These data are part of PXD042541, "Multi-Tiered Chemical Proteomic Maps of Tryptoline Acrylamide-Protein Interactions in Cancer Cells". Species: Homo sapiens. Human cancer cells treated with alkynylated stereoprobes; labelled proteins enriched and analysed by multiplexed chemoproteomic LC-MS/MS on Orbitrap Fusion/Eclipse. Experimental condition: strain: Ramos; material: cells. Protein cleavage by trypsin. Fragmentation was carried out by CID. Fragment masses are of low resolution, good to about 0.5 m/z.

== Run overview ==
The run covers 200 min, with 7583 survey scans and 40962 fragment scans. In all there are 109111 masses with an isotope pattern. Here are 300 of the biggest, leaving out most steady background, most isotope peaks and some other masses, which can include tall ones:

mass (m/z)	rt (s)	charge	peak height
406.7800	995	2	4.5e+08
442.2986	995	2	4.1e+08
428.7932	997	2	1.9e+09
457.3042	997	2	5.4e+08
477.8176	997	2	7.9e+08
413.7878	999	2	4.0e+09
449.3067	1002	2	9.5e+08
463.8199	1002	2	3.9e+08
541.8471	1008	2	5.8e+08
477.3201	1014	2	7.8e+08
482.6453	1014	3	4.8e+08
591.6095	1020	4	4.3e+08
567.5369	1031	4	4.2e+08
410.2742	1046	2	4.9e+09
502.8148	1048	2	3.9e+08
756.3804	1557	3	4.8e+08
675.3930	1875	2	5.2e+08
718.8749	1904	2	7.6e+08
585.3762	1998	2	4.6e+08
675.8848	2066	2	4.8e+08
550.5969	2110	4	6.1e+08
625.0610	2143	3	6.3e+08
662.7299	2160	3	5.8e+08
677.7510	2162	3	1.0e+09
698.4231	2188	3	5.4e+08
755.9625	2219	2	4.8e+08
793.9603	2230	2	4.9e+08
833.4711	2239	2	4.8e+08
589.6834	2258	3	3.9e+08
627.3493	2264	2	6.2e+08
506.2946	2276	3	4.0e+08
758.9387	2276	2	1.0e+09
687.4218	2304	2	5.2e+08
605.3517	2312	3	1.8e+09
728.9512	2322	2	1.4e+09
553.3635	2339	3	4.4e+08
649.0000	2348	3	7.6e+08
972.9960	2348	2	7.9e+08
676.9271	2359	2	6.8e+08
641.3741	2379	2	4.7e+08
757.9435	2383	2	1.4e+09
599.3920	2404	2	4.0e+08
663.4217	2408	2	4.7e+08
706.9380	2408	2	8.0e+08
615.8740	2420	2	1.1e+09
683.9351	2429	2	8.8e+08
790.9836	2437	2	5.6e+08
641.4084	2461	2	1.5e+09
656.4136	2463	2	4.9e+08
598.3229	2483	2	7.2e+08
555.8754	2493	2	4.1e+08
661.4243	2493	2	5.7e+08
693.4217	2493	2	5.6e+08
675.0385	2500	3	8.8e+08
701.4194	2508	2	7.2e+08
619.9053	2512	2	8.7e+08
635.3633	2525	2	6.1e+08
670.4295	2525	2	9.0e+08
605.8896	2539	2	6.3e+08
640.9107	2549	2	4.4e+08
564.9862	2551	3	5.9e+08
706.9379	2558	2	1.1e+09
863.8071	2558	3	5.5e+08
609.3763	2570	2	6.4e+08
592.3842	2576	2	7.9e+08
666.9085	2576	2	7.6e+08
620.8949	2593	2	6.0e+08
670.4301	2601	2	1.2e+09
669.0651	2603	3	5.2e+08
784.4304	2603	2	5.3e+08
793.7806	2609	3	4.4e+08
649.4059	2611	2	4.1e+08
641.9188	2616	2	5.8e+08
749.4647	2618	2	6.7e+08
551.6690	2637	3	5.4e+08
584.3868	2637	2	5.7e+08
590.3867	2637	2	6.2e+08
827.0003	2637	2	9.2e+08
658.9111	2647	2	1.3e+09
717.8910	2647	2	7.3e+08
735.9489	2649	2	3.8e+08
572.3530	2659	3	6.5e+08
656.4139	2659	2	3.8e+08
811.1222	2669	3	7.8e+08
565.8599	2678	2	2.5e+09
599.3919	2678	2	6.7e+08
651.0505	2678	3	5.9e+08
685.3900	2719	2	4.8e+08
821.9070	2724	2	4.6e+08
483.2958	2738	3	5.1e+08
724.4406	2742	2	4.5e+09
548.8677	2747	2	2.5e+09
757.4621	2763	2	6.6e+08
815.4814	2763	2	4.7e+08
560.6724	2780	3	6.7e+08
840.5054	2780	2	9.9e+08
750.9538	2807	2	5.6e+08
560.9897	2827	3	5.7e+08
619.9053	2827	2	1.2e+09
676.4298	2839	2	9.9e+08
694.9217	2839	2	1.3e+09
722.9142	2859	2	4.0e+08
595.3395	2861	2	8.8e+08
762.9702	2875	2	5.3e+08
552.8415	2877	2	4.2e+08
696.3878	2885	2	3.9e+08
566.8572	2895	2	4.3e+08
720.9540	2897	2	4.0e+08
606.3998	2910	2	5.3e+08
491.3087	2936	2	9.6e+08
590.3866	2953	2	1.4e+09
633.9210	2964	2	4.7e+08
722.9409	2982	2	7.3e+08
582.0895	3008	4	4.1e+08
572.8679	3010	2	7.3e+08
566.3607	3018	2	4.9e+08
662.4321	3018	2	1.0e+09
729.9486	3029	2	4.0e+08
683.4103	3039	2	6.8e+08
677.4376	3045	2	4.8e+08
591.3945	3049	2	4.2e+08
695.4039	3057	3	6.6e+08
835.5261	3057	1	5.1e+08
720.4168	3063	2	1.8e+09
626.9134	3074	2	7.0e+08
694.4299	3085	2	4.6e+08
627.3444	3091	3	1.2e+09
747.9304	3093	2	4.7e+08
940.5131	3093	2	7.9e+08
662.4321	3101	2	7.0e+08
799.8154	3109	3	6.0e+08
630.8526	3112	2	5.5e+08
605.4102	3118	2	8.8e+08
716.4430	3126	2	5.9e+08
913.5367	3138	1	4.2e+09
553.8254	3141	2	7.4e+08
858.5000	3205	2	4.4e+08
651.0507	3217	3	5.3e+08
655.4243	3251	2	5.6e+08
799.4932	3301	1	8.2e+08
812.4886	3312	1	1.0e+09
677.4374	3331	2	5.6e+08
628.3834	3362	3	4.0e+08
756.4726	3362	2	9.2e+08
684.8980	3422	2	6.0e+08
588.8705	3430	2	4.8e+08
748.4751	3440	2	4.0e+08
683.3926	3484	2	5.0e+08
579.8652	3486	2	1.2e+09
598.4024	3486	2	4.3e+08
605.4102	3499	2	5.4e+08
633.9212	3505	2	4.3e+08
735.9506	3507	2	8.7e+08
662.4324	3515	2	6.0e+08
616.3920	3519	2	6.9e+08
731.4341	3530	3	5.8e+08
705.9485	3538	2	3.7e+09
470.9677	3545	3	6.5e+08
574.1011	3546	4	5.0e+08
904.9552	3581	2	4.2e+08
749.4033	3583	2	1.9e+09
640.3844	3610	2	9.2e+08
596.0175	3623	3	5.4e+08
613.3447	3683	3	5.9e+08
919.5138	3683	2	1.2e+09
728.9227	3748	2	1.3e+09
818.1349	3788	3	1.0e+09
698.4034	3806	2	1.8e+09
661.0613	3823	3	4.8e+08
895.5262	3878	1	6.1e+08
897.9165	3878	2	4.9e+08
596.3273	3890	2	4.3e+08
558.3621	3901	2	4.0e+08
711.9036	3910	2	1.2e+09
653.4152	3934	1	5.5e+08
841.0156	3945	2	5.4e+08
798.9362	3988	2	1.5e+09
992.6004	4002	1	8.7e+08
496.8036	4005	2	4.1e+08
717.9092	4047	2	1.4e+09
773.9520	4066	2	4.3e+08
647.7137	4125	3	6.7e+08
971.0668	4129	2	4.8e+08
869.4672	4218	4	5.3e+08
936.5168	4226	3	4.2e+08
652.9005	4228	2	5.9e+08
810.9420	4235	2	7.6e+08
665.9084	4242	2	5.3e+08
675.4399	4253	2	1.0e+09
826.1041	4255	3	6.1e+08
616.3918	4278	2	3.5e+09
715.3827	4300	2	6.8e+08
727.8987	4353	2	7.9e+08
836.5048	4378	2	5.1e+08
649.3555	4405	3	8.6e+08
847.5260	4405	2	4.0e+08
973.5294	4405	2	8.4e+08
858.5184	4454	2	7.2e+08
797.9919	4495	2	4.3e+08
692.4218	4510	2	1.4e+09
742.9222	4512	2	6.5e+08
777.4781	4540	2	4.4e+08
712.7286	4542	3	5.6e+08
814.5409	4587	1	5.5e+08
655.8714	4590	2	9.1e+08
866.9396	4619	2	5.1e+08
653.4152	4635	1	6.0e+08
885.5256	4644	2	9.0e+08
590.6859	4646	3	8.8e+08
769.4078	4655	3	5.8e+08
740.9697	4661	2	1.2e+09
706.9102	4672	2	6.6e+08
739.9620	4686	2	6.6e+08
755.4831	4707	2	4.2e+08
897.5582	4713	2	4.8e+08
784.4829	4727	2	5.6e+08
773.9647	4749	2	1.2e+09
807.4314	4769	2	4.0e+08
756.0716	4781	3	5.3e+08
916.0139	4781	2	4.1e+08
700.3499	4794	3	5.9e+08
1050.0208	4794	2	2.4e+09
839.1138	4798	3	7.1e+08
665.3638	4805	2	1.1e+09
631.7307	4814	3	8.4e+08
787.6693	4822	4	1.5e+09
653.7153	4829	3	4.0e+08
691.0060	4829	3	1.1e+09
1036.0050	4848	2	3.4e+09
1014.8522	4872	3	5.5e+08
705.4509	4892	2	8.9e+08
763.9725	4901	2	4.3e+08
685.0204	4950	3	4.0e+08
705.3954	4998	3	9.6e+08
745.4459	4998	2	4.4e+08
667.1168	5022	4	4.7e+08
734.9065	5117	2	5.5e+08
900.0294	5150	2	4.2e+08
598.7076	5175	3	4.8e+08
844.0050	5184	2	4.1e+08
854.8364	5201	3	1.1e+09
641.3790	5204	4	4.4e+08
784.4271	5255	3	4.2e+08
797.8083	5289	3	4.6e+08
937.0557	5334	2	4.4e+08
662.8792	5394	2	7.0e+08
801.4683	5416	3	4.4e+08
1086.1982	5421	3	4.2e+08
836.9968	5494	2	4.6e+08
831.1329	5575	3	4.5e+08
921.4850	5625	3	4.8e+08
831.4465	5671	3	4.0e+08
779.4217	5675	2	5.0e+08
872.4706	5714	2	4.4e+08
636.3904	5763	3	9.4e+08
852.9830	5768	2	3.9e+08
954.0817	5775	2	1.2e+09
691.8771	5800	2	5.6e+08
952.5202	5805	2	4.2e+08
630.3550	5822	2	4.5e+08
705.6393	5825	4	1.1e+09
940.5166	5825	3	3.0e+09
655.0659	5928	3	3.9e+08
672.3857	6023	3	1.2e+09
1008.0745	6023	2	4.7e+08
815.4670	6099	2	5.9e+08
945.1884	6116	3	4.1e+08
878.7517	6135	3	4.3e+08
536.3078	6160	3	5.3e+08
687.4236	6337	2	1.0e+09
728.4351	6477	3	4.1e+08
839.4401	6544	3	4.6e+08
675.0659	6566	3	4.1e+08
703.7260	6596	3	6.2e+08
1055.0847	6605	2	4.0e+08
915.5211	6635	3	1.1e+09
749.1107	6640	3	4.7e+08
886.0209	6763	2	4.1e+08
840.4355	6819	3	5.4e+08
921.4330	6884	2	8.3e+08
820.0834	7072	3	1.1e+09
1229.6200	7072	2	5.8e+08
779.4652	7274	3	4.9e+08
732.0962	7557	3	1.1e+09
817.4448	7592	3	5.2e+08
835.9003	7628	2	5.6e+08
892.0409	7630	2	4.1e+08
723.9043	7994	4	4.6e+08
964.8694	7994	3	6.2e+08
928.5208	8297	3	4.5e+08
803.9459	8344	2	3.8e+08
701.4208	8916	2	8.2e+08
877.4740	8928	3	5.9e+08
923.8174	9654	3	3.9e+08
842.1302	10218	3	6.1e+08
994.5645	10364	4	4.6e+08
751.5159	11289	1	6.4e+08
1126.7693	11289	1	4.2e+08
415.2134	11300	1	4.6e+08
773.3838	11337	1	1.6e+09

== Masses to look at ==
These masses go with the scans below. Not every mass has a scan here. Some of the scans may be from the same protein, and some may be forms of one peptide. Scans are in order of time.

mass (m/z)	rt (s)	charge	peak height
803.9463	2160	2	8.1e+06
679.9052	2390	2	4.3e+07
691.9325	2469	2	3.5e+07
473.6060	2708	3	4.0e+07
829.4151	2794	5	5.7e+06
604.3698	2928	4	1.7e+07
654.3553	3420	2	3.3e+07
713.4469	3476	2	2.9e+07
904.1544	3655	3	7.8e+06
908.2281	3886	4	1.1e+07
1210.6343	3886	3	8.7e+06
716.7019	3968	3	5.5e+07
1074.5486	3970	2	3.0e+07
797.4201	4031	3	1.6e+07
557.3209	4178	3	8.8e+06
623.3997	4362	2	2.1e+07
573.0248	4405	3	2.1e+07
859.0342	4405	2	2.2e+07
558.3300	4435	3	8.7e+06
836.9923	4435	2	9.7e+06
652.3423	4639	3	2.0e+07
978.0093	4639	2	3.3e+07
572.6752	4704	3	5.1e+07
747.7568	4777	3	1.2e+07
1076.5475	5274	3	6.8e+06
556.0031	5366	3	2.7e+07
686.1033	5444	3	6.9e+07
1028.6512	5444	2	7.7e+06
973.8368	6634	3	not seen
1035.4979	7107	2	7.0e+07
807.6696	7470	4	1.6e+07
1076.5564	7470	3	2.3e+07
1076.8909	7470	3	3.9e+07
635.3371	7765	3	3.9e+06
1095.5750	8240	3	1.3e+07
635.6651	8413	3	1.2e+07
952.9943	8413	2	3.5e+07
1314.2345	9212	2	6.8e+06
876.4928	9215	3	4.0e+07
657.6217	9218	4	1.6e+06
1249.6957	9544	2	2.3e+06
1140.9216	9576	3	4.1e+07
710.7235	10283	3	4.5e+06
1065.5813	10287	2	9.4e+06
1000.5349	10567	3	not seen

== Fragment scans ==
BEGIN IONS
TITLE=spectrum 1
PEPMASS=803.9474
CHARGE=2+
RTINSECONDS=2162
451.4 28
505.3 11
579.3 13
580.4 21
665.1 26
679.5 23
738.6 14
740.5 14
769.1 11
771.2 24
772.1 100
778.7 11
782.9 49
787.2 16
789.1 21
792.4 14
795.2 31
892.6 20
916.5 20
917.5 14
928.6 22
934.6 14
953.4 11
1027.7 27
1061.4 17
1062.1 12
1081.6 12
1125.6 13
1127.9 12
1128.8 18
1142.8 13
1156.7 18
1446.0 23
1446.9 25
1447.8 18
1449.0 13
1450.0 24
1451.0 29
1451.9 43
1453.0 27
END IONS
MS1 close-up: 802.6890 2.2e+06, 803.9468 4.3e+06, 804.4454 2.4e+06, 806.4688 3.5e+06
Plausible peptides:
  [+304.2071]-C[+57.0215]SYNVVEK[+304.2071] - confident
From: F-box only protein 30 (FBXO30, Q8TB52)
Ion assignments: 451.4 y1, 580.4 y2, 679.5 y3, 778.7 y4, 795.2 precursor-H2O++, 892.6 y5, 928.6 b5, 1027.7 b6, 1142.8 y7, 1156.7 b7

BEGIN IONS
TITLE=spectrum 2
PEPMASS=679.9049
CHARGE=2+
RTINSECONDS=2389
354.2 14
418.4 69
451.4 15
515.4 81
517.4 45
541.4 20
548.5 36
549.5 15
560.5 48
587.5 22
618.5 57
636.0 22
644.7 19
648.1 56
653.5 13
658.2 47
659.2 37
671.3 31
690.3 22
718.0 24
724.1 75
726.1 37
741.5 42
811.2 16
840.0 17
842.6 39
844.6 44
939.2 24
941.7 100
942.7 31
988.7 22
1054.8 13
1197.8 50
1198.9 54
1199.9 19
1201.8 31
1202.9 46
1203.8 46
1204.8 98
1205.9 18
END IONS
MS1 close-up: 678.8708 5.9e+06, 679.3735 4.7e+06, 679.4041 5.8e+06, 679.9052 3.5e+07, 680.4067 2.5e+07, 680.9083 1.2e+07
Plausible peptides:
  [+304.2071]-LVTPEGSPVR - confident
From: Mitogen-activated protein kinase kinase kinase kinase 1 (MAP4K1, Q92918)
Ion assignments: 418.4 b1, 515.4 y5, 517.4 b2, 618.5 b3, 671.3 precursor-H2O++, 741.5 y7, 842.6 y8, 844.6 b5, 941.7 y9, 942.7 y9 isotope, 988.7 b7

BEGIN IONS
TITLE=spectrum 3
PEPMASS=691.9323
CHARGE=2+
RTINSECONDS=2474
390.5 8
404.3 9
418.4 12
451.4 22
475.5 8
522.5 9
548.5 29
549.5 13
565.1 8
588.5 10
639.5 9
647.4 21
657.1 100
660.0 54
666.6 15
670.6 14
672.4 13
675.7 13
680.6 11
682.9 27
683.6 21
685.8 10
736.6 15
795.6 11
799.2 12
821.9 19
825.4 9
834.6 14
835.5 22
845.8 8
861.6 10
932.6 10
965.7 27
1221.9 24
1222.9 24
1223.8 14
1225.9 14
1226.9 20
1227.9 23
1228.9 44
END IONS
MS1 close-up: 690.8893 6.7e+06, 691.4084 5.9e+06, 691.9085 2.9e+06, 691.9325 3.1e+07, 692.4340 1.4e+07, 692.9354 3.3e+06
Plausible peptides:
  [+304.2071]-LGLEQSK[+304.2071] - fairly confident
From: Pseudouridylate synthase RPUSD4, mitochondrial (RPUSD4, Q96CM3)
Ion assignments: 390.5 a1, 418.4 b1, 451.4 y1, 475.5 b2, 588.5 b3, 666.6 y3, 682.9 precursor-H2O++, 795.6 y4, 845.8 b5, 932.6 b6, 965.7 y6

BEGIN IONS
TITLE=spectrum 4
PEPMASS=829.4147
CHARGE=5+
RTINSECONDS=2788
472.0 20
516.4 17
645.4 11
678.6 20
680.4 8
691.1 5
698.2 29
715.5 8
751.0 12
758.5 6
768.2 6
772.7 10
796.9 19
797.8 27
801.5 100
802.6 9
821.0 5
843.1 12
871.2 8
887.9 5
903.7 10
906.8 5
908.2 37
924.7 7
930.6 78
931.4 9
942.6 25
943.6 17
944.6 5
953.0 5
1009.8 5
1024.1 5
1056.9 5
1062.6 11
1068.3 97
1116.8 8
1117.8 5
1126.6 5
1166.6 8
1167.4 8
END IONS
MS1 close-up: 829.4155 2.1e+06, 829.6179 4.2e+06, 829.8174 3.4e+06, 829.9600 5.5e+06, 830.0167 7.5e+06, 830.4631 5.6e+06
Plausible peptides:
  [+304.2071]-IAVSTQAWNQHSGVVRPDGHSQGAPNSDPSLEPEDR - fairly confident
From: Double-stranded RNA-specific adenosine deaminase (ADAR, P55265)
Ion assignments: 472.0 y8++, 516.4 y4, 645.4 y5, 678.6 y12++, 758.5 y6, 843.1 b13++, 930.6 b24+++, 942.6 y8, 943.6 y8 isotope, 1068.3 b28+++

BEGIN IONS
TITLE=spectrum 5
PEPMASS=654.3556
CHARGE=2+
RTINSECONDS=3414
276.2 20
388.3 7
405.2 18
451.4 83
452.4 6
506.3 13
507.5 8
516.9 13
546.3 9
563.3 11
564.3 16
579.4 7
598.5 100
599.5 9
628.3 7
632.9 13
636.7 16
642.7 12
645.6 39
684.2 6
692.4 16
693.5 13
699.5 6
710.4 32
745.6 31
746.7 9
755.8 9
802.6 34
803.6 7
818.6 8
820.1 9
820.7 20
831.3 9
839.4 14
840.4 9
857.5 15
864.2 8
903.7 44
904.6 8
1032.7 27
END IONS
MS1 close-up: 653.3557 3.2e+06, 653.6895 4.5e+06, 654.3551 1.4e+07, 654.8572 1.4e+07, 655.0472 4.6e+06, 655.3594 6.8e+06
Plausible peptides:
  FQETGFFK[+304.2071] - confident
From: STAM-binding protein (STAMBP, O95630)
Ion assignments: 276.2 b2, 388.3 b3-NH3, 405.2 b3, 451.4 y1, 506.3 b4, 516.9 y6++, 546.3 b5-NH3, 563.3 b5, 598.5 y2, 599.5 y2 isotope, 645.6 precursor-H2O++, 692.4 b6-H2O, 710.4 b6, 745.6 y3, 746.7 y3 isotope, 802.6 y4, 803.6 y4 isotope, 839.4 b7-H2O, 857.5 b7, 903.7 y5, 904.6 y5 isotope, 1032.7 y6

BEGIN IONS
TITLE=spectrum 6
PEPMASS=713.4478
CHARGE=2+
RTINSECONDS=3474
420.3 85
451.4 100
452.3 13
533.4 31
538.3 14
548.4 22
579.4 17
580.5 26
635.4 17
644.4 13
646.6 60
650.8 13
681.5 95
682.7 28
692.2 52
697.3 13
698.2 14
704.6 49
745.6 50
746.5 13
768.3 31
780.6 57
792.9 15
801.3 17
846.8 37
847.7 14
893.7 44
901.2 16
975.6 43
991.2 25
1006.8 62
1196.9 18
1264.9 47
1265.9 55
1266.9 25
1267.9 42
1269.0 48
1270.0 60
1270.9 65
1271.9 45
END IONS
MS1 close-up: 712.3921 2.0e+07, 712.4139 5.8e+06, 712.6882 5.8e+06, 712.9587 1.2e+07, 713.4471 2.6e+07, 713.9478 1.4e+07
Plausible peptides:
  [+304.2071]-DILVTEK[+304.2071] - confident
From: Dihydroxyacetone phosphate acyltransferase (GNPAT, O15228)
Ion assignments: 420.3 b1, 451.4 y1, 452.3 y1 isotope, 533.4 b2, 580.5 y2, 646.6 b3, 681.5 y3, 682.7 y3 isotope, 704.6 precursor-H2O++, 745.6 b4, 746.5 b4 isotope, 780.6 y4, 846.8 b5, 847.7 b5 isotope, 893.7 y5, 975.6 b6, 1006.8 y6

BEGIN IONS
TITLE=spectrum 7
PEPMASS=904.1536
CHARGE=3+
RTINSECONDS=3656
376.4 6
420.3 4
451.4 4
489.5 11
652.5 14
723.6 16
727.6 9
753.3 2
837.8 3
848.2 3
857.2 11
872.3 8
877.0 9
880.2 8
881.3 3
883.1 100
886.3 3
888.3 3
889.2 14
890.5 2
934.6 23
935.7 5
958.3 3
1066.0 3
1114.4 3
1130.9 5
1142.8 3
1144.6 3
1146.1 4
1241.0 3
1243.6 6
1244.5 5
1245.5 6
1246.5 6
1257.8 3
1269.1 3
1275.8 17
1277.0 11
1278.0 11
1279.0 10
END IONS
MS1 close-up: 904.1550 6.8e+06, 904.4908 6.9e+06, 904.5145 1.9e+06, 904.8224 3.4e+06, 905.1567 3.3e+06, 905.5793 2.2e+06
Plausible peptides:
  [+304.2071]-DM[+15.9949]GYGNWISK[+304.2071]PQEEK[+304.2071] - confident
From: Double-stranded RNA-specific adenosine deaminase (ADAR, P55265)
Ion assignments: 420.3 b1, 451.4 y1, 727.6 y7++, 877.0 y9++, 880.2 b10-H2O++, 889.2 b10++, 934.6 y5, 935.7 y5 isotope, 958.3 b6, 1066.0 b13++, 1130.9 b14++, 1144.6 b7, 1146.1 y14++, 1257.8 b8

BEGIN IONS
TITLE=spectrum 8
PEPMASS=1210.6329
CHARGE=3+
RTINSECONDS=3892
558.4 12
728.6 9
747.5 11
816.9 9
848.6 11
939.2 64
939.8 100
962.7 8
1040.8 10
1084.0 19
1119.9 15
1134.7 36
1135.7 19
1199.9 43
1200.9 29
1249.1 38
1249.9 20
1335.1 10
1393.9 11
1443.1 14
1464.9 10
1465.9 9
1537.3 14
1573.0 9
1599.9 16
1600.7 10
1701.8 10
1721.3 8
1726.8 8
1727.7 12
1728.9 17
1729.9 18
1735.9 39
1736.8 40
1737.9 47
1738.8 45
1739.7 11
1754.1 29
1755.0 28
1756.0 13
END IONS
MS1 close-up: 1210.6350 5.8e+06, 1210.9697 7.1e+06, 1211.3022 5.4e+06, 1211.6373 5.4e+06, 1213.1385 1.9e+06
Plausible peptides:
  [+304.2071]-QSNLTNGDC[+57.0215]VASSDGTSK[+304.2071]PSSSLAVAAQLR - fairly confident
From: F-box only protein 30 (FBXO30, Q8TB52)
Ion assignments: 558.4 y5, 728.6 y7, 747.5 b4, 816.9 y13++, 848.6 b5, 939.2 y16++, 962.7 b6, 1084.0 y19++, 1134.7 b8, 1135.7 b8 isotope, 1199.9 y12, 1200.9 y12 isotope, 1249.1 y22++, 1335.1 y24++, 1393.9 b10, 1464.9 b11, 1465.9 b11 isotope, 1728.9 b29++, 1735.9 b14-H2O, 1736.8 b14-H2O isotope, 1754.1 b14, 1755.0 b14 isotope

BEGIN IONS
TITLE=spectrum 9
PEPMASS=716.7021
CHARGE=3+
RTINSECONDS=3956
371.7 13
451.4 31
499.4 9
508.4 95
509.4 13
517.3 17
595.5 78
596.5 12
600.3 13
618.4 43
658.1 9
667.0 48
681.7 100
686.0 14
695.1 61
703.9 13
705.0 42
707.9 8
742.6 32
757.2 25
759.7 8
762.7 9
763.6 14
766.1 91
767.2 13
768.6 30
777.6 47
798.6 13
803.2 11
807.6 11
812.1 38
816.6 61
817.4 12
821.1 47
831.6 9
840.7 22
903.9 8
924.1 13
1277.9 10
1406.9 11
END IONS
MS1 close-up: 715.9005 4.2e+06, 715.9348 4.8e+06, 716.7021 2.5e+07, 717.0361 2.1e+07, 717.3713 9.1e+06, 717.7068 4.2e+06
Plausible peptides:
  TAESQTPTPSATSFFSGK[+304.2071] - fairly confident
From: Double-stranded RNA-specific adenosine deaminase (ADAR, P55265)
Ion assignments: 451.4 y1, 499.4 b5-H2O, 508.4 y2, 509.4 y2 isotope, 517.3 b5, 595.5 y3, 596.5 y3 isotope, 600.3 b6-H2O, 618.4 b6 or y9++, 658.1 y10-H2O++, 667.0 y10++, 695.1 b14-H2O++, 703.9 b14++, 742.6 y4, 757.2 y12-H2O++, 766.1 y12++, 768.6 b15-H2O++, 777.6 b15++, 807.6 y13-H2O++, 812.1 b16-H2O++, 816.6 y13++, 821.1 b16++, 840.7 b17-H2O++, 924.1 y15++

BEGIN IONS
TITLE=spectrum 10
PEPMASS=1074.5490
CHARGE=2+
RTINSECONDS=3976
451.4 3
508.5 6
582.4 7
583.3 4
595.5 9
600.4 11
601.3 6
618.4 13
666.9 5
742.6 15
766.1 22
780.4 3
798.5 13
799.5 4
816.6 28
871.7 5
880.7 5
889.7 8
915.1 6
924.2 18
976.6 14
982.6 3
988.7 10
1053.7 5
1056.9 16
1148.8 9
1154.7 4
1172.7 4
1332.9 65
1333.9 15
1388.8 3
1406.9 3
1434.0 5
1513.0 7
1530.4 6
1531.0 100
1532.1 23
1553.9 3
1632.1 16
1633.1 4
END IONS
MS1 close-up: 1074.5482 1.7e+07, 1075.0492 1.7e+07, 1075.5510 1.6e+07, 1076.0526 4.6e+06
The same neutral mass as scan 9, in a different charge state and at about the same time. Shared peaks include that scan's y1, y2, y3, y4, y10++, y12++ and y15++.
Plausible peptides:
  TAESQTPTPSATSFFSGK[+304.2071] - confident
From: Double-stranded RNA-specific adenosine deaminase (ADAR, P55265)
Ion assignments: 451.4 y1, 508.5 y2, 595.5 y3, 600.4 b6-H2O, 618.4 b6, 666.9 y10++, 742.6 y4, 766.1 y12++, 798.5 b8-H2O, 816.6 b8, 880.7 y14++, 889.7 y5, 915.1 y15-H2O++, 924.2 y15++, 976.6 y6, 982.6 b10-H2O, 988.7 y16++, 1053.7 b11-H2O, 1148.8 y8, 1154.7 b12-H2O, 1172.7 b12, 1332.9 y10, 1333.9 y10 isotope, 1388.8 b14-H2O, 1406.9 b14, 1434.0 y11, 1513.0 y12-H2O, 1531.0 y12, 1532.1 y12 isotope, 1553.9 b15, 1632.1 y13, 1633.1 y13 isotope

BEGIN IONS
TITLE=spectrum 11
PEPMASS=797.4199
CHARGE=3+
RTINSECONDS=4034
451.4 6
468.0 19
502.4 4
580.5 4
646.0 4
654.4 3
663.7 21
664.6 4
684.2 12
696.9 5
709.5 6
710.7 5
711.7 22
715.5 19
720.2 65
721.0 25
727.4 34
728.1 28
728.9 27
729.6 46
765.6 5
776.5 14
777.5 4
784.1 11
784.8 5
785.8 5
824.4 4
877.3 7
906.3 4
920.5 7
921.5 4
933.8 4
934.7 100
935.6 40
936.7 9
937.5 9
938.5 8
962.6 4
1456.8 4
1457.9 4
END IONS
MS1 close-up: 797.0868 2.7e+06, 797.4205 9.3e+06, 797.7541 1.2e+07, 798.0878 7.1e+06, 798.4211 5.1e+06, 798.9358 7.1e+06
Relative to scan 7, this peptide measures about 320.20 Da lighter. Shared peaks include scan 7's y1, y5, y7++ and y9++. Moved by the same mass, divided by the ion's charge: that scan's b7 to 824.4, b13++ to 906.3.
Plausible peptides:
  DMGYGNWISK[+304.2071]PQEEK[+304.2071] - confident
From: Double-stranded RNA-specific adenosine deaminase (ADAR, P55265)
Ion assignments: 451.4 y1, 468.0 y5++, 580.5 y2, 684.2 y6++, 709.5 y3, 715.5 y13+++, 720.2 b10-H2O++, 727.4 y7++, 784.1 y8++, 824.4 b7, 877.3 y9++, 906.3 b13++, 920.5 b8-NH3, 921.5 b8-NH3 isotope, 934.7 y5, 935.6 y5 isotope, 962.6 y11++, 1456.8 b10

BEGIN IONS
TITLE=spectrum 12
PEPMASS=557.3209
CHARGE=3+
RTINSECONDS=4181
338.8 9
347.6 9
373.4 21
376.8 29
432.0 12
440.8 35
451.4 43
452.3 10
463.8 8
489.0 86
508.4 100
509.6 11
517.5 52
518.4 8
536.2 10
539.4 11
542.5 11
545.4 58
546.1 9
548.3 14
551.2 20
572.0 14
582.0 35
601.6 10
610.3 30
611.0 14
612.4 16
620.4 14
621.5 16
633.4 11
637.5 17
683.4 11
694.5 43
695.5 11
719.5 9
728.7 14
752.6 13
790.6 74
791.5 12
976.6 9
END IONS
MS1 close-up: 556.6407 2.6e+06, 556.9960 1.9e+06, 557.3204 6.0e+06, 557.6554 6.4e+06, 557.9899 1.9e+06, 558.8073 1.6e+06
Plausible peptides:
  [+304.2071]-DTVGIWGEGK[+304.2071] - confident
From: Amyloid beta precursor protein binding family B member 2 (APBB2, Q92870)
Ion assignments: 432.0 y5-H2O++, 440.8 y5++, 451.4 y1, 452.3 y1 isotope, 489.0 b6++, 508.4 y2, 509.6 y2 isotope, 517.5 b7++, 582.0 b8++, 601.6 b9-H2O++, 610.3 b9++, 620.4 b3, 637.5 y3, 694.5 y4, 695.5 y4 isotope, 790.6 b5, 791.5 b5 isotope, 976.6 b6

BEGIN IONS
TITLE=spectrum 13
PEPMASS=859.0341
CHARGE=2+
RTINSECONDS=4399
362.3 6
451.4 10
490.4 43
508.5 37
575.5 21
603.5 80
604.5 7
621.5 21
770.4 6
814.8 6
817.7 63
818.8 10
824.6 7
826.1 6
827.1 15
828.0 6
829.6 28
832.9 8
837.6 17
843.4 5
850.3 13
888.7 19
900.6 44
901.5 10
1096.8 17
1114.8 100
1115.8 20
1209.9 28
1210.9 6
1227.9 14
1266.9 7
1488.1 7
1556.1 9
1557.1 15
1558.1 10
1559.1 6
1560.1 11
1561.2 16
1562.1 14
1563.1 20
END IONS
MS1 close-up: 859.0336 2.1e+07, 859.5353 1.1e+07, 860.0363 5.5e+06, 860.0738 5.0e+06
Plausible peptides:
  [+304.2071]-GQLPEAPVIGK[+304.2071] - confident
From: Double-stranded RNA-specific adenosine deaminase (ADAR, P55265)
Ion assignments: 362.3 b1, 451.4 y1, 490.4 b2, 508.5 y2, 575.5 a3, 603.5 b3, 621.5 y3, 817.7 y5, 818.8 y5 isotope, 829.6 b5, 850.3 precursor-H2O++, 888.7 y6, 900.6 b6, 901.5 b6 isotope, 1096.8 b8, 1114.8 y8, 1115.8 y8 isotope, 1209.9 b9, 1227.9 y9, 1266.9 b10

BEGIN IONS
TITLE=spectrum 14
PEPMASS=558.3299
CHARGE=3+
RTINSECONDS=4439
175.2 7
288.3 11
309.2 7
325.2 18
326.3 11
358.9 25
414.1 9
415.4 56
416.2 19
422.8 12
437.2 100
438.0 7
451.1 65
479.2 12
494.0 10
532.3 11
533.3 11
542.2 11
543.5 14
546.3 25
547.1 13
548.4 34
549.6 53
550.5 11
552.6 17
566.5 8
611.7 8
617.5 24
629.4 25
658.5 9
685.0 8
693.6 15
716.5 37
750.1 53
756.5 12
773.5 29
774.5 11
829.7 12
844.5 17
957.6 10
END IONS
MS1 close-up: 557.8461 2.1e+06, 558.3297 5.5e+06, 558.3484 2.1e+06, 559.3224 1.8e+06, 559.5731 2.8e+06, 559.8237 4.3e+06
Plausible peptides:
  [+304.2071]-LQAVLADNQQLR - confident
From: Cyclic AMP-dependent transcription factor ATF-6 beta (ATF6B, Q99941)
Ion assignments: 175.2 y1, 288.3 y2, 309.2 b3++, 415.4 b5++, 422.8 y7++, 451.1 b6++, 479.2 y8++, 546.3 b2, 552.6 precursor-H2O+++, 617.5 b3, 629.4 b9++, 658.5 y5, 693.6 b10++, 716.5 b4, 750.1 b11++, 773.5 y6, 774.5 y6 isotope, 829.7 b5, 844.5 y7, 957.6 y8

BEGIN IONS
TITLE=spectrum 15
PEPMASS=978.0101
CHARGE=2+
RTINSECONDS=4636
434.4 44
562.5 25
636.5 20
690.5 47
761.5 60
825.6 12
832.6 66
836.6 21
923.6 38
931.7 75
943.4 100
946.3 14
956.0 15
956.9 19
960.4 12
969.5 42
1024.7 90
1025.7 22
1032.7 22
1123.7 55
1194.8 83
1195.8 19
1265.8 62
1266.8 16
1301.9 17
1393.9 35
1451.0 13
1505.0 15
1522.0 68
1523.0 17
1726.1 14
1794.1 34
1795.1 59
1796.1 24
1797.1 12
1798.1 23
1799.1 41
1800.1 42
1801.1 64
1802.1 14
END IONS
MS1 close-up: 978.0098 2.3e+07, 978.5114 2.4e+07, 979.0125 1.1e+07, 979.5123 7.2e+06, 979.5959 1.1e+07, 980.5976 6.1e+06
Plausible peptides:
  [+304.2071]-EQQAAVTSSIMQAMR - confident
From: Enhancer of mRNA-decapping protein 4 (EDC4, Q6P2E9)
Ion assignments: 434.4 b1, 562.5 b2, 636.5 y5, 690.5 b3, 761.5 b4, 832.6 b5, 836.6 y7, 923.6 y8, 931.7 b6, 969.5 precursor-H2O++, 1024.7 y9, 1025.7 y9 isotope, 1032.7 b7, 1123.7 y10, 1194.8 y11, 1195.8 y11 isotope, 1265.8 y12, 1266.8 y12 isotope, 1301.9 b10-H2O, 1393.9 y13, 1451.0 b11, 1522.0 y14, 1523.0 y14 isotope

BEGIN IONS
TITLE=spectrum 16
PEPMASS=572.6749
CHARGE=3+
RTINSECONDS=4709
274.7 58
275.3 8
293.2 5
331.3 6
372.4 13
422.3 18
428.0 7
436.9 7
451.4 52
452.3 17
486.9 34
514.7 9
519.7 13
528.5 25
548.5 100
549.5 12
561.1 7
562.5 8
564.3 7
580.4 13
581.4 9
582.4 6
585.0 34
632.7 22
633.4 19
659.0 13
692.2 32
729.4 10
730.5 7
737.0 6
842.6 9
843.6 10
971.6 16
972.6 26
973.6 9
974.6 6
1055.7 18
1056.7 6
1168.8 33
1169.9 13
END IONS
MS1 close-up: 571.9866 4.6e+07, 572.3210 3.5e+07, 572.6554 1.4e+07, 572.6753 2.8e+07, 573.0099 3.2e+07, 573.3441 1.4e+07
Plausible peptides:
  NEFTITHVLIPK[+304.2071] - leaning
From: STAM-binding protein (STAMBP, O95630), if the peptide is right
Ion assignments: 274.7 y2++, 331.3 y3++, 422.3 b7++, 451.4 y1, 452.3 y1 isotope, 528.5 b9++, 548.5 y2, 549.5 y2 isotope, 585.0 b10++, 633.4 b11++, 737.0 y10++, 843.6 b7, 1055.7 b9, 1056.7 b9 isotope, 1168.8 b10, 1169.9 b10 isotope

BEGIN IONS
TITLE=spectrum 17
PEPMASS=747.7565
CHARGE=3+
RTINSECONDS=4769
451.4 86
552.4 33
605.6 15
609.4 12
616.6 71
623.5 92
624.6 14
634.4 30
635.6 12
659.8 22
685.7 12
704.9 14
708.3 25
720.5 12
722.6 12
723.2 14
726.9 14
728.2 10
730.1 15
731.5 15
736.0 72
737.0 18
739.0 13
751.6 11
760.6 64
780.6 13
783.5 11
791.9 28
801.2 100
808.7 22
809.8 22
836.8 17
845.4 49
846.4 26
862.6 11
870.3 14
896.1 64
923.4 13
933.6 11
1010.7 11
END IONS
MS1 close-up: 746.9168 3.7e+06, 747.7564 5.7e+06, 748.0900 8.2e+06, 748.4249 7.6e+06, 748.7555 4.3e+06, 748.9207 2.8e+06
Plausible peptides:
  [+304.2071]-SLEPMAGQLSNSVATK[+304.2071] - confident
From: Enhancer of mRNA-decapping protein 4 (EDC4, Q6P2E9)
Ion assignments: 451.4 y1, 552.4 y2, 616.6 b9++, 623.5 y3, 624.6 y3 isotope, 634.4 b3, 635.6 b3 isotope, 722.6 y4, 731.5 b4, 751.6 b12-H2O++, 760.6 b12++, 801.2 b13-H2O++, 845.4 b14++, 862.6 b5, 896.1 b15++, 933.6 b6, 1010.7 y7

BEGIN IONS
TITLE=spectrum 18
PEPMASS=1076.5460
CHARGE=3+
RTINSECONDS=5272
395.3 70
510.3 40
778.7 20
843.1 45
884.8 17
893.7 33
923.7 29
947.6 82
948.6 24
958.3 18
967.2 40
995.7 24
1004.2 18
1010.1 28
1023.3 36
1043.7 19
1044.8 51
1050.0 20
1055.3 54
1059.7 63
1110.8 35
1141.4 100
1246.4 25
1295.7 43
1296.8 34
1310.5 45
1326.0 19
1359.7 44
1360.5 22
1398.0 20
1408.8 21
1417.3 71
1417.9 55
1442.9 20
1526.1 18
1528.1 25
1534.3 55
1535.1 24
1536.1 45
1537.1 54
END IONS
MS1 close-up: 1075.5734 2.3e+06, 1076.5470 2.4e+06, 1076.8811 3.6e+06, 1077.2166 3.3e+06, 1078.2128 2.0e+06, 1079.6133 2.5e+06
Plausible peptides:
  [+304.2071]-EGK[+304.2071]PFC[+57.0215]NNETFGQYPLQVN[+0.9840]GYR - confident
From: Ubiquitin carboxyl-terminal hydrolase 28 (USP28, Q96RU2)
Ion assignments: 395.3 y3, 510.3 y4, 778.7 b8++, 843.1 b9++, 893.7 b10++, 923.7 b3, 947.6 y8, 948.6 y8 isotope, 958.3 b11-H2O++, 967.2 b11++, 995.7 b12++, 1059.7 b13++, 1110.8 y9, 1141.4 b14++, 1246.4 b16++, 1295.7 y11, 1296.8 y11 isotope, 1310.5 b17++, 1359.7 b18++, 1398.0 y21++, 1417.3 b19++, 1442.9 y12

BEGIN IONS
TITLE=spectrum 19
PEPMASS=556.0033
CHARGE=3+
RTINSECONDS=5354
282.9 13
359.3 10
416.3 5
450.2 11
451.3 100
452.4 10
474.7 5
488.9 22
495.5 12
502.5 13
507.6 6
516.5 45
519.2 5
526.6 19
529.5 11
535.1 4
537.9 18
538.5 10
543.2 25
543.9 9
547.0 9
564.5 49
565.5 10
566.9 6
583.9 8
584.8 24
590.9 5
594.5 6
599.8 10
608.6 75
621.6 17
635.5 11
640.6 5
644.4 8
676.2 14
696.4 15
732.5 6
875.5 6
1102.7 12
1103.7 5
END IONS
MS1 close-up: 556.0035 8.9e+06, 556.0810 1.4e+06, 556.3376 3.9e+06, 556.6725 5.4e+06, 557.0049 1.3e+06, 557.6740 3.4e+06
Plausible peptides: unknown

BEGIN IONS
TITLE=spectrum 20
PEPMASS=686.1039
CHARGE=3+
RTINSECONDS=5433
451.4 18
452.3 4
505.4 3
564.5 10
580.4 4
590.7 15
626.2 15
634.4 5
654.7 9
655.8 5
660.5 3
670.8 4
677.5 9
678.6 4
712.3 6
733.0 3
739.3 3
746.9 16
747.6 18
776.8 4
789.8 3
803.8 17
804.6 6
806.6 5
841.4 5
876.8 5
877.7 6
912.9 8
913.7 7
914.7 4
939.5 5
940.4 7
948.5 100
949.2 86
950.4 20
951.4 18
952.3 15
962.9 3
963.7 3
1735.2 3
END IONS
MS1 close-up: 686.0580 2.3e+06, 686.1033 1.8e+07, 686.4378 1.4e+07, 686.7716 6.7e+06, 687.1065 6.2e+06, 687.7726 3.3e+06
Plausible peptides:
  [+304.2071]-AEELK[+304.2071]AELLK[+304.2071] - confident
From: STAM-binding protein (STAMBP, O95630)
Ion assignments: 451.4 y1, 452.3 y1 isotope, 505.4 b2, 564.5 y2, 590.7 b5++, 626.2 b6++, 634.4 b3, 660.5 y3-NH3, 677.5 y3, 678.6 y3 isotope, 712.3 y7++, 746.9 b8++, 776.8 y8++, 803.8 b9++, 806.6 y4, 841.4 y9++, 877.7 y5

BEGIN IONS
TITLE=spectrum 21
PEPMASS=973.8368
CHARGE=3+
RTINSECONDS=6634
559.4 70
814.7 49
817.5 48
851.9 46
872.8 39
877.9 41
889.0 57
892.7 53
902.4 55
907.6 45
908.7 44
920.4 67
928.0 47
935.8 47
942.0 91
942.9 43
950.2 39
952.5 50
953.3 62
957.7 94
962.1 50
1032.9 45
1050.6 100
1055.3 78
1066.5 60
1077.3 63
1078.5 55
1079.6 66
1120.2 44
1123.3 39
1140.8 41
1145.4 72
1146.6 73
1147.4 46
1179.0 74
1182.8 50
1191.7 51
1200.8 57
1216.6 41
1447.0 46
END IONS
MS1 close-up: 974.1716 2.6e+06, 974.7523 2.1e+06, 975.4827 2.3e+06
Plausible peptides:
  [+304.2071]-ATQTESQPWIGSEGPSGPFVLSSPR - fairly confident
From: RAS guanyl-releasing protein 1 (RASGRP1, O95267)
Ion assignments: 559.4 y5, 889.0 b14++, 902.4 y8, 935.8 y18++, 1050.6 b7, 1200.8 y12, 1447.0 b10

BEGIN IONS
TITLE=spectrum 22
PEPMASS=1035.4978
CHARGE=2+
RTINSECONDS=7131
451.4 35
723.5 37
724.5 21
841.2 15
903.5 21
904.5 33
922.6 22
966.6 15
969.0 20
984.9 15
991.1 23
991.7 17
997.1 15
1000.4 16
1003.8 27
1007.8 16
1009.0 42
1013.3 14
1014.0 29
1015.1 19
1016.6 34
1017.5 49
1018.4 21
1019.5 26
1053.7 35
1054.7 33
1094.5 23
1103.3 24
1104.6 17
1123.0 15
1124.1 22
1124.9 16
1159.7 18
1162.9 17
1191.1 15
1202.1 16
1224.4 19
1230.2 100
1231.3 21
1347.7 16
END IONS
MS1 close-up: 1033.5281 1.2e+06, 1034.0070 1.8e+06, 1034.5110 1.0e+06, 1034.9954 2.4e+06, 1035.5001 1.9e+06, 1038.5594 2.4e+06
Plausible peptides: none found

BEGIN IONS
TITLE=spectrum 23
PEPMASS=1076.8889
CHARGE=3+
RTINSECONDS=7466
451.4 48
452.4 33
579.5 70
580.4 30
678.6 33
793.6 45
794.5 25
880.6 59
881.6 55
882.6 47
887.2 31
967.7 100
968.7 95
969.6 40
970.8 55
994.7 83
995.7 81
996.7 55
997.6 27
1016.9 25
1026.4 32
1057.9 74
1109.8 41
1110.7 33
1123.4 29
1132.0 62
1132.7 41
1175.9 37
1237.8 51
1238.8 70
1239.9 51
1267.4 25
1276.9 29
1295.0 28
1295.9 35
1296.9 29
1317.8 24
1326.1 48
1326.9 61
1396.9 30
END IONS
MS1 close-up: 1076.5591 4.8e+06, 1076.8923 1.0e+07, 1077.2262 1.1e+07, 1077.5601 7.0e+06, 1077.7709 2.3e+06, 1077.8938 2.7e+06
Plausible peptides:
  [+304.2071]-FTSQLLDQGTSQC[+57.0215]YDVLSSDVQK[+304.2071] selected as M+1 - doubtful
  [+304.2071]-FTSQ[+0.9840]LLDQGTSQC[+57.0215]YDVLSSDVQK[+304.2071] - doubtful
  [+304.2071]-FTSQLLDQ[+0.9840]GTSQC[+57.0215]YDVLSSDVQK[+304.2071] - doubtful
  [+304.2071]-FTSQLLDQGTSQ[+0.9840]C[+57.0215]YDVLSSDVQK[+304.2071] - doubtful
From: Dihydroxyacetone phosphate acyltransferase (GNPAT, O15228)
Ion assignments (first sequence): 451.4 y1, 579.5 y2, 580.4 y2 isotope, 678.6 y3, 793.6 y4, 794.5 y4 isotope, 880.6 y5, 994.7 b6, 1109.8 b7, 1110.7 b7 isotope, 1237.8 b8, 1276.9 b9-H2O or y9-H2O, 1295.0 y20++ or y9

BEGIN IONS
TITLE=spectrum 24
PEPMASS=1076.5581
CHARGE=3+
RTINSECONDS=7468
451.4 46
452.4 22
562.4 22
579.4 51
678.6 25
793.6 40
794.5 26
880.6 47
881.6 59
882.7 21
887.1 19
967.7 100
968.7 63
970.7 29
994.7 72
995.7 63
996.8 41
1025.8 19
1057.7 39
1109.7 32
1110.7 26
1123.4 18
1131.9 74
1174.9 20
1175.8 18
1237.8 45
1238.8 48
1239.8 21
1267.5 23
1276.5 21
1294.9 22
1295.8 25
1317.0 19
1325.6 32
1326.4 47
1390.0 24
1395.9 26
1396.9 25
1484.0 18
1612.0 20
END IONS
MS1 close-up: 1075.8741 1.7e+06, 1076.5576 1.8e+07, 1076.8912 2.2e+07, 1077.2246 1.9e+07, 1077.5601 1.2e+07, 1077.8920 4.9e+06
Plausible peptides:
  [+304.2071]-FTSQLLDQGTSQC[+57.0215]YDVLSSDVQK[+304.2071] - confident
From: Dihydroxyacetone phosphate acyltransferase (GNPAT, O15228)
Ion assignments: 451.4 y1, 562.4 y2-NH3, 579.4 y2, 678.6 y3, 793.6 y4, 794.5 y4 isotope, 880.6 y5, 881.6 b5, 882.7 b5 isotope, 994.7 b6, 1109.7 b7, 1110.7 b7 isotope, 1174.9 b18++, 1237.8 b8, 1325.6 b21++, 1395.9 b10, 1396.9 b10 isotope

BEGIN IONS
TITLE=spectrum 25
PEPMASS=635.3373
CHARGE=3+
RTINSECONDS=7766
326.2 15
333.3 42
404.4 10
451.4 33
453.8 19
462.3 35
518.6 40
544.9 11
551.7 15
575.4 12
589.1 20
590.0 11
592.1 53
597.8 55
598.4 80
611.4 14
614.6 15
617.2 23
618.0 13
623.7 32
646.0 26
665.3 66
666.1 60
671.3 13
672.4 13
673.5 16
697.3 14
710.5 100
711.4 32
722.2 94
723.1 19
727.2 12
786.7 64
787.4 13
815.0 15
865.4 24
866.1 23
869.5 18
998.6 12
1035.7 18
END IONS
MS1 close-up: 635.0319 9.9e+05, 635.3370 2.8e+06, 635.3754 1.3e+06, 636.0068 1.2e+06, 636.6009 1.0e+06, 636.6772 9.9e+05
Plausible peptides:
  [+304.2071]-NGYAPVEFFLEGTR - confident
From: Dihydroxyacetone phosphate acyltransferase (GNPAT, O15228)
Ion assignments: 333.3 y3, 404.4 b5++, 462.3 y4, 518.6 b7++, 575.4 y5, 589.1 y10-H2O++, 592.1 b8++, 597.8 y10++, 611.4 a3, 665.3 b9++, 710.5 b4, 711.4 b4 isotope, 722.2 b10++, 786.7 b11++, 815.0 b12++, 865.4 b13++, 869.5 y7, 998.6 y8, 1035.7 b7

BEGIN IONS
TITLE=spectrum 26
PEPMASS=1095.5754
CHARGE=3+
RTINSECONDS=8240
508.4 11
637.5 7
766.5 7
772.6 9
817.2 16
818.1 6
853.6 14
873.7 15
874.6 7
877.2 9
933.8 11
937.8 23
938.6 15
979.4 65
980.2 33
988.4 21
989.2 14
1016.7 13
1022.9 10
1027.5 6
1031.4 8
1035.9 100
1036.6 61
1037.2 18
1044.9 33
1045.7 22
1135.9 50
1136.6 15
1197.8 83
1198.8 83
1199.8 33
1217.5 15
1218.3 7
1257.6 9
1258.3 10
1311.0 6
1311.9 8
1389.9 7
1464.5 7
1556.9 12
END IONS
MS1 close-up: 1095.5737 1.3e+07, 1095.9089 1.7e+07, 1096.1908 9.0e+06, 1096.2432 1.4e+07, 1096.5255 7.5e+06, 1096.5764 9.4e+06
Plausible peptides:
  [+304.2071]-HLMELDVSC[+57.0215]NEIQTIPSQIGNLEALR - fairly confident
From: DISP complex protein LRCH3 (LRCH3, Q96II8)
Ion assignments: 772.6 y7, 817.2 b11++, 873.7 b12++, 937.8 b13++, 979.4 b14-H2O++ or b14-NH3++, 988.4 b14++, 1035.9 b15-H2O++ or b15-NH3++, 1044.9 b15++, 1136.6 b17++, 1197.8 y11, 1257.6 b19++, 1311.0 y12

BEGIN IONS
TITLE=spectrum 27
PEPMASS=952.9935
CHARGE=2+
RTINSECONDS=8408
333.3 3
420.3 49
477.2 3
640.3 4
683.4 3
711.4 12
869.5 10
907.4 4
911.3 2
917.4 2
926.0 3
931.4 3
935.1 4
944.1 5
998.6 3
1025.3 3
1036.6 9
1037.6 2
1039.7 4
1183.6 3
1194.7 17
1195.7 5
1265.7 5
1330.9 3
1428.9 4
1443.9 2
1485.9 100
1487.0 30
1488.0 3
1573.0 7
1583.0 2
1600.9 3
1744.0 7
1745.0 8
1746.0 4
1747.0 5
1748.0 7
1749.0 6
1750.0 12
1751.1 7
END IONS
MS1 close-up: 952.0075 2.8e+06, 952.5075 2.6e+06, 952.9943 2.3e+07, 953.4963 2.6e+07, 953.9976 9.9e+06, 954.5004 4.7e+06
Relative to scan 25, the neutral mass is about 0.98 Da heavier. Recurring here: that scan's y3, y7 and y8.
Plausible peptides:
  [+304.2071]-N[+0.9840]GYAPVEFFLEGTR - confident
From: Dihydroxyacetone phosphate acyltransferase (GNPAT, O15228)
Ion assignments: 333.3 y3, 420.3 b1, 640.3 b3, 683.4 a4, 711.4 b4, 869.5 y7, 907.4 b6, 944.1 precursor-H2O++, 998.6 y8, 1036.6 b7, 1037.6 b7 isotope, 1183.6 b8, 1194.7 y10, 1195.7 y10 isotope, 1265.7 y11, 1330.9 b9, 1428.9 y12, 1443.9 b10, 1485.9 y13, 1487.0 y13 isotope, 1573.0 b11

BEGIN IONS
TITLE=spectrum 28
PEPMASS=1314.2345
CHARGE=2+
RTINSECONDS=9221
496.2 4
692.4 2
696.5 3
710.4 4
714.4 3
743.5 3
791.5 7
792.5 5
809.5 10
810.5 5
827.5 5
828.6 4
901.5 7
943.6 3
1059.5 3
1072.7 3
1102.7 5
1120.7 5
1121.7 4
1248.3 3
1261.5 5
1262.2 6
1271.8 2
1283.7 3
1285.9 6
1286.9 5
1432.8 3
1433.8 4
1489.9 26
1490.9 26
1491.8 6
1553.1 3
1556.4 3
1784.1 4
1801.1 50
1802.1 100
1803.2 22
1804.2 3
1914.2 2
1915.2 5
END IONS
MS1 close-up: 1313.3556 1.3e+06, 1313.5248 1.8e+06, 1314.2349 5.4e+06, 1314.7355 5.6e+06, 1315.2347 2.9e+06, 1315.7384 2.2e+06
Plausible peptides:
  LGEIVTTIPTIGFNVETVEYK[+304.2071] - fairly confident
From: ADP-ribosylation factor 4 (ARF4, P18085) (or a close relative)
Ion assignments: 696.5 b7-H2O, 714.4 b7, 743.5 y3, 809.5 b8-H2O, 810.5 b8-H2O isotope, 827.5 b8, 901.5 y13++, 943.6 y5, 1072.7 y6, 1120.7 b11-H2O, 1121.7 b11-H2O isotope, 1285.9 y8, 1286.9 y8 isotope, 1432.8 y9, 1489.9 y10, 1490.9 y10 isotope, 1784.1 y13-NH3, 1801.1 y13, 1914.2 y14

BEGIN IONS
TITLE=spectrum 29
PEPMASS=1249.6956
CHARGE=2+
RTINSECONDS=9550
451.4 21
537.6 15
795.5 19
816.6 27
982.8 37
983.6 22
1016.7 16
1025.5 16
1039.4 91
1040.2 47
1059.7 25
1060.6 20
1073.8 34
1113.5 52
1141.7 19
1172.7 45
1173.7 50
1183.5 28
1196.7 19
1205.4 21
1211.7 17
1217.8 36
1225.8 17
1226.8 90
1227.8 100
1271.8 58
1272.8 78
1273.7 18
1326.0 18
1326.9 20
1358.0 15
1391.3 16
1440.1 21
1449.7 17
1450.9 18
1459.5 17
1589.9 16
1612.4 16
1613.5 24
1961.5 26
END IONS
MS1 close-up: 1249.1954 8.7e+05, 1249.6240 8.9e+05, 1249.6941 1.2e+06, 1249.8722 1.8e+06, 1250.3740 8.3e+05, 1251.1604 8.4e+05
Plausible peptides:
  [+304.2071]-EVFDTYLVPISISYDK[+304.2071] selected as M+1 - confident
From: Dihydroxyacetone phosphate acyltransferase (GNPAT, O15228)
Ion assignments: 451.4 y1, 795.5 b4, 816.6 y4, 1016.7 y6, 1059.7 b6, 1060.6 b6 isotope, 1172.7 b7, 1226.8 y8, 1271.8 b8, 1326.0 y9

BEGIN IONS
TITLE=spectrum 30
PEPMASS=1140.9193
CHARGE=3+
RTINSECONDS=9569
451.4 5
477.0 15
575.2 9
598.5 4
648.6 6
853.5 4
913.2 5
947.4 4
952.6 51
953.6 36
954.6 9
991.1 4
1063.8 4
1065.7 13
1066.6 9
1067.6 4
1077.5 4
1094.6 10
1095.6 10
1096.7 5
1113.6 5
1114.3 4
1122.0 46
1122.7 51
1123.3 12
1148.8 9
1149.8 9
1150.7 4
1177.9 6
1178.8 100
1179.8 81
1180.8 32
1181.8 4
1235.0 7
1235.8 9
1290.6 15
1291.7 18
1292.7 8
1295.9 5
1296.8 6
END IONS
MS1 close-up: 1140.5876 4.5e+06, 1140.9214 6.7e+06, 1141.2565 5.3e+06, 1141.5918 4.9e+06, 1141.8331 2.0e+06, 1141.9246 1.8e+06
Plausible peptides: not identified

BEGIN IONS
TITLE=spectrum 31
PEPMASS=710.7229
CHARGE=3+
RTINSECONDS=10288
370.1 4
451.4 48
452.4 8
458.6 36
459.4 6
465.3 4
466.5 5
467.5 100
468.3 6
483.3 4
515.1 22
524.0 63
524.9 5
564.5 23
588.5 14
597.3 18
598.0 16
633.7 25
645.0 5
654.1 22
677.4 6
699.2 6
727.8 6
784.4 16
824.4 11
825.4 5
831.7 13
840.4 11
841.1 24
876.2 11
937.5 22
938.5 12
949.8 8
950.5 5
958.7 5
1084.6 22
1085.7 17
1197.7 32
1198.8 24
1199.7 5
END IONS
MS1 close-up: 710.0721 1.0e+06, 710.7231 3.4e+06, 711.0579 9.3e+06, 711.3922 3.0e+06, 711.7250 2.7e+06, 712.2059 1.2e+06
Plausible peptides:
  DVFADEFIFLPGNTLK[+304.2071] - confident
From: Dihydroxyacetone phosphate acyltransferase (GNPAT, O15228)
Ion assignments: 451.4 y1, 452.4 y1 isotope, 467.5 y6++, 524.0 y7++, 564.5 y2, 588.5 y8-H2O++, 597.3 y8++, 645.0 y9-H2O++, 654.1 y9++, 677.4 b6, 727.8 y10++, 824.4 b7, 825.4 b7 isotope, 831.7 b15-H2O++, 840.4 b15++, 876.2 y13-H2O++, 937.5 b8, 938.5 b8 isotope, 958.7 y14++, 1084.6 b9, 1085.7 b9 isotope, 1197.7 b10, 1198.8 b10 isotope

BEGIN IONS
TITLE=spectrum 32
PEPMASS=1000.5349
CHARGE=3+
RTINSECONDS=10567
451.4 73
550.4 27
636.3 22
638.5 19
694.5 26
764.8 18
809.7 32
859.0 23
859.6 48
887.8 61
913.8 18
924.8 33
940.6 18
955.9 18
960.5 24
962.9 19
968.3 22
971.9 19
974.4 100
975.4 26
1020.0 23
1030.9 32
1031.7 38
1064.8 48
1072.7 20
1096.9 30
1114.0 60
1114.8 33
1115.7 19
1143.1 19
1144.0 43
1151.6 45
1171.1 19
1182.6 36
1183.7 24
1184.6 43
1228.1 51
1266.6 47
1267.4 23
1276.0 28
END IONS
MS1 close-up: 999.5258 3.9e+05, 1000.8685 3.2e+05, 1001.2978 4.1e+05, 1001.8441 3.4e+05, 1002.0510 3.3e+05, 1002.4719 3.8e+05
Plausible peptides:
  [+304.2071]-GPVQVTQVEEDMVMVLMDGSVK[+304.2071] - fairly confident
From: Mitogen-activated protein kinase kinase kinase kinase 1 (MAP4K1, Q92918)
Ion assignments: 451.4 y1, 550.4 y2, 694.5 y4, 809.7 y5 or b12++, 859.0 b13++, 924.8 b14++, 940.6 y6, 974.4 b15++, 1030.9 b16++, 1114.0 b8, 1114.8 b8 isotope

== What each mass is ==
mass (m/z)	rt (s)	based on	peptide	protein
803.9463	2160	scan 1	[+304.2071]-C[+57.0215]SYNVVEK[+304.2071]	FBXO30
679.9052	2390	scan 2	[+304.2071]-LVTPEGSPVR	MAP4K1
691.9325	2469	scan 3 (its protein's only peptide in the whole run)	[+304.2071]-LGLEQSK[+304.2071]	RPUSD4 (rests on one peptide)
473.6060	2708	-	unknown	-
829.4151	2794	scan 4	[+304.2071]-IAVSTQAWNQHSGVVRPDGHSQGAPNSDPSLEPEDR	ADAR
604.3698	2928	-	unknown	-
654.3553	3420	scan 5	FQETGFFK[+304.2071]	STAMBP
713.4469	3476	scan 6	[+304.2071]-DILVTEK[+304.2071]	GNPAT
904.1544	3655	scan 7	[+304.2071]-DM[+15.9949]GYGNWISK[+304.2071]PQEEK[+304.2071]	ADAR
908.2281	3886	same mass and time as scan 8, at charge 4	[+304.2071]-QSNLTNGDC[+57.0215]VASSDGTSK[+304.2071]PSSSLAVAAQLR	FBXO30
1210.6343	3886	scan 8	[+304.2071]-QSNLTNGDC[+57.0215]VASSDGTSK[+304.2071]PSSSLAVAAQLR	FBXO30
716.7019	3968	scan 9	TAESQTPTPSATSFFSGK[+304.2071]	ADAR
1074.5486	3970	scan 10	TAESQTPTPSATSFFSGK[+304.2071]	ADAR
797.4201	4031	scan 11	DMGYGNWISK[+304.2071]PQEEK[+304.2071]	ADAR
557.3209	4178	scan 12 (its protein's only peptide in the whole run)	[+304.2071]-DTVGIWGEGK[+304.2071]	APBB2 (rests on one peptide)
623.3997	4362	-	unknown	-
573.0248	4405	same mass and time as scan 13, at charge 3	[+304.2071]-GQLPEAPVIGK[+304.2071]	ADAR
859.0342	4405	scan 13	[+304.2071]-GQLPEAPVIGK[+304.2071]	ADAR
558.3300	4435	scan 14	[+304.2071]-LQAVLADNQQLR	ATF6B
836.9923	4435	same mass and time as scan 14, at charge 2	[+304.2071]-LQAVLADNQQLR	ATF6B
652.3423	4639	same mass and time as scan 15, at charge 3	[+304.2071]-EQQAAVTSSIMQAMR	EDC4
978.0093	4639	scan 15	[+304.2071]-EQQAAVTSSIMQAMR	EDC4
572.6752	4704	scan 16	NEFTITHVLIPK[+304.2071] (uncertain)	STAMBP, if the peptide is right
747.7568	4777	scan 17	[+304.2071]-SLEPMAGQLSNSVATK[+304.2071]	EDC4
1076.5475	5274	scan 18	[+304.2071]-EGK[+304.2071]PFC[+57.0215]NNETFGQYPLQVN[+0.9840]GYR	USP28
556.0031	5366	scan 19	unknown	-
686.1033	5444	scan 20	[+304.2071]-AEELK[+304.2071]AELLK[+304.2071]	STAMBP
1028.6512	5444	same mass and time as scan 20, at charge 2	[+304.2071]-AEELK[+304.2071]AELLK[+304.2071]	STAMBP
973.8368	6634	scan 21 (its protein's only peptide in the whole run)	[+304.2071]-ATQTESQPWIGSEGPSGPFVLSSPR	RASGRP1 (rests on one peptide)
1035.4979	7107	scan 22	unknown	-
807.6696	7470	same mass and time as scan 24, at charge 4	[+304.2071]-FTSQLLDQGTSQC[+57.0215]YDVLSSDVQK[+304.2071]	GNPAT
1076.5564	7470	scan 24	[+304.2071]-FTSQLLDQGTSQC[+57.0215]YDVLSSDVQK[+304.2071]	GNPAT
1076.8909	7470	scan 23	[+304.2071]-FTSQLLDQGTSQC[+57.0215]YDVLSSDVQK[+304.2071] selected as M+1 (modification uncertain)	GNPAT
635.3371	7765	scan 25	[+304.2071]-NGYAPVEFFLEGTR	GNPAT
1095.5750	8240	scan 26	[+304.2071]-HLMELDVSC[+57.0215]NEIQTIPSQIGNLEALR	LRCH3
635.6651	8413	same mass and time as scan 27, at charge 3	[+304.2071]-N[+0.9840]GYAPVEFFLEGTR	GNPAT
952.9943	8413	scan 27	[+304.2071]-N[+0.9840]GYAPVEFFLEGTR	GNPAT
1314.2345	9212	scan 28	LGEIVTTIPTIGFNVETVEYK[+304.2071]	ARF4 (or a close relative)
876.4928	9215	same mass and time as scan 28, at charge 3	LGEIVTTIPTIGFNVETVEYK[+304.2071]	ARF4 (or a close relative)
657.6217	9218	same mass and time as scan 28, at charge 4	LGEIVTTIPTIGFNVETVEYK[+304.2071]	ARF4 (or a close relative)
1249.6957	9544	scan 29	[+304.2071]-EVFDTYLVPISISYDK[+304.2071] selected as M+1	GNPAT
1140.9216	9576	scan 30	unknown	-
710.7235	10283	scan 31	DVFADEFIFLPGNTLK[+304.2071]	GNPAT
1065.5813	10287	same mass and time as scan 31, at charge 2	DVFADEFIFLPGNTLK[+304.2071]	GNPAT
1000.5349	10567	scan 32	[+304.2071]-GPVQVTQVEEDMVMVLMDGSVK[+304.2071]	MAP4K1

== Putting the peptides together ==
- Scans 1 and 8: 2 peptides of F-box only protein 30 (FBXO30, Q8TB52). These scans cover residues 309-338 and 707-714 of its 745 residues.
- Scans 2 and 32: 2 peptides of Mitogen-activated protein kinase kinase kinase kinase 1 (MAP4K1, Q92918). These scans cover residues 709-740 of its 833 residues.
- Scans 4, 7, 9, 10, 11 and 13: 4 peptides of Double-stranded RNA-specific adenosine deaminase (ADAR, P55265). These scans cover residues 49-59, 197-232, 596-613 and 1205-1219 of its 1226 residues.
- Scans 5 and 20: 2 peptides of STAM-binding protein (STAMBP, O95630). These scans cover residues 103-112 and 371-378 of its 424 residues. Scan 16 may belong here too.
- Scans 6, 23, 24, 25, 27, 29 and 31: 5 peptides of Dihydroxyacetone phosphate acyltransferase (GNPAT, O15228). These scans cover residues 233-246, 271-286, 519-534, 555-561 and 607-629 of its 680 residues.
- Scans 15 and 17: 2 peptides of Enhancer of mRNA-decapping protein 4 (EDC4, Q6P2E9). These scans cover residues 1058-1073 and 1233-1247 of its 1401 residues.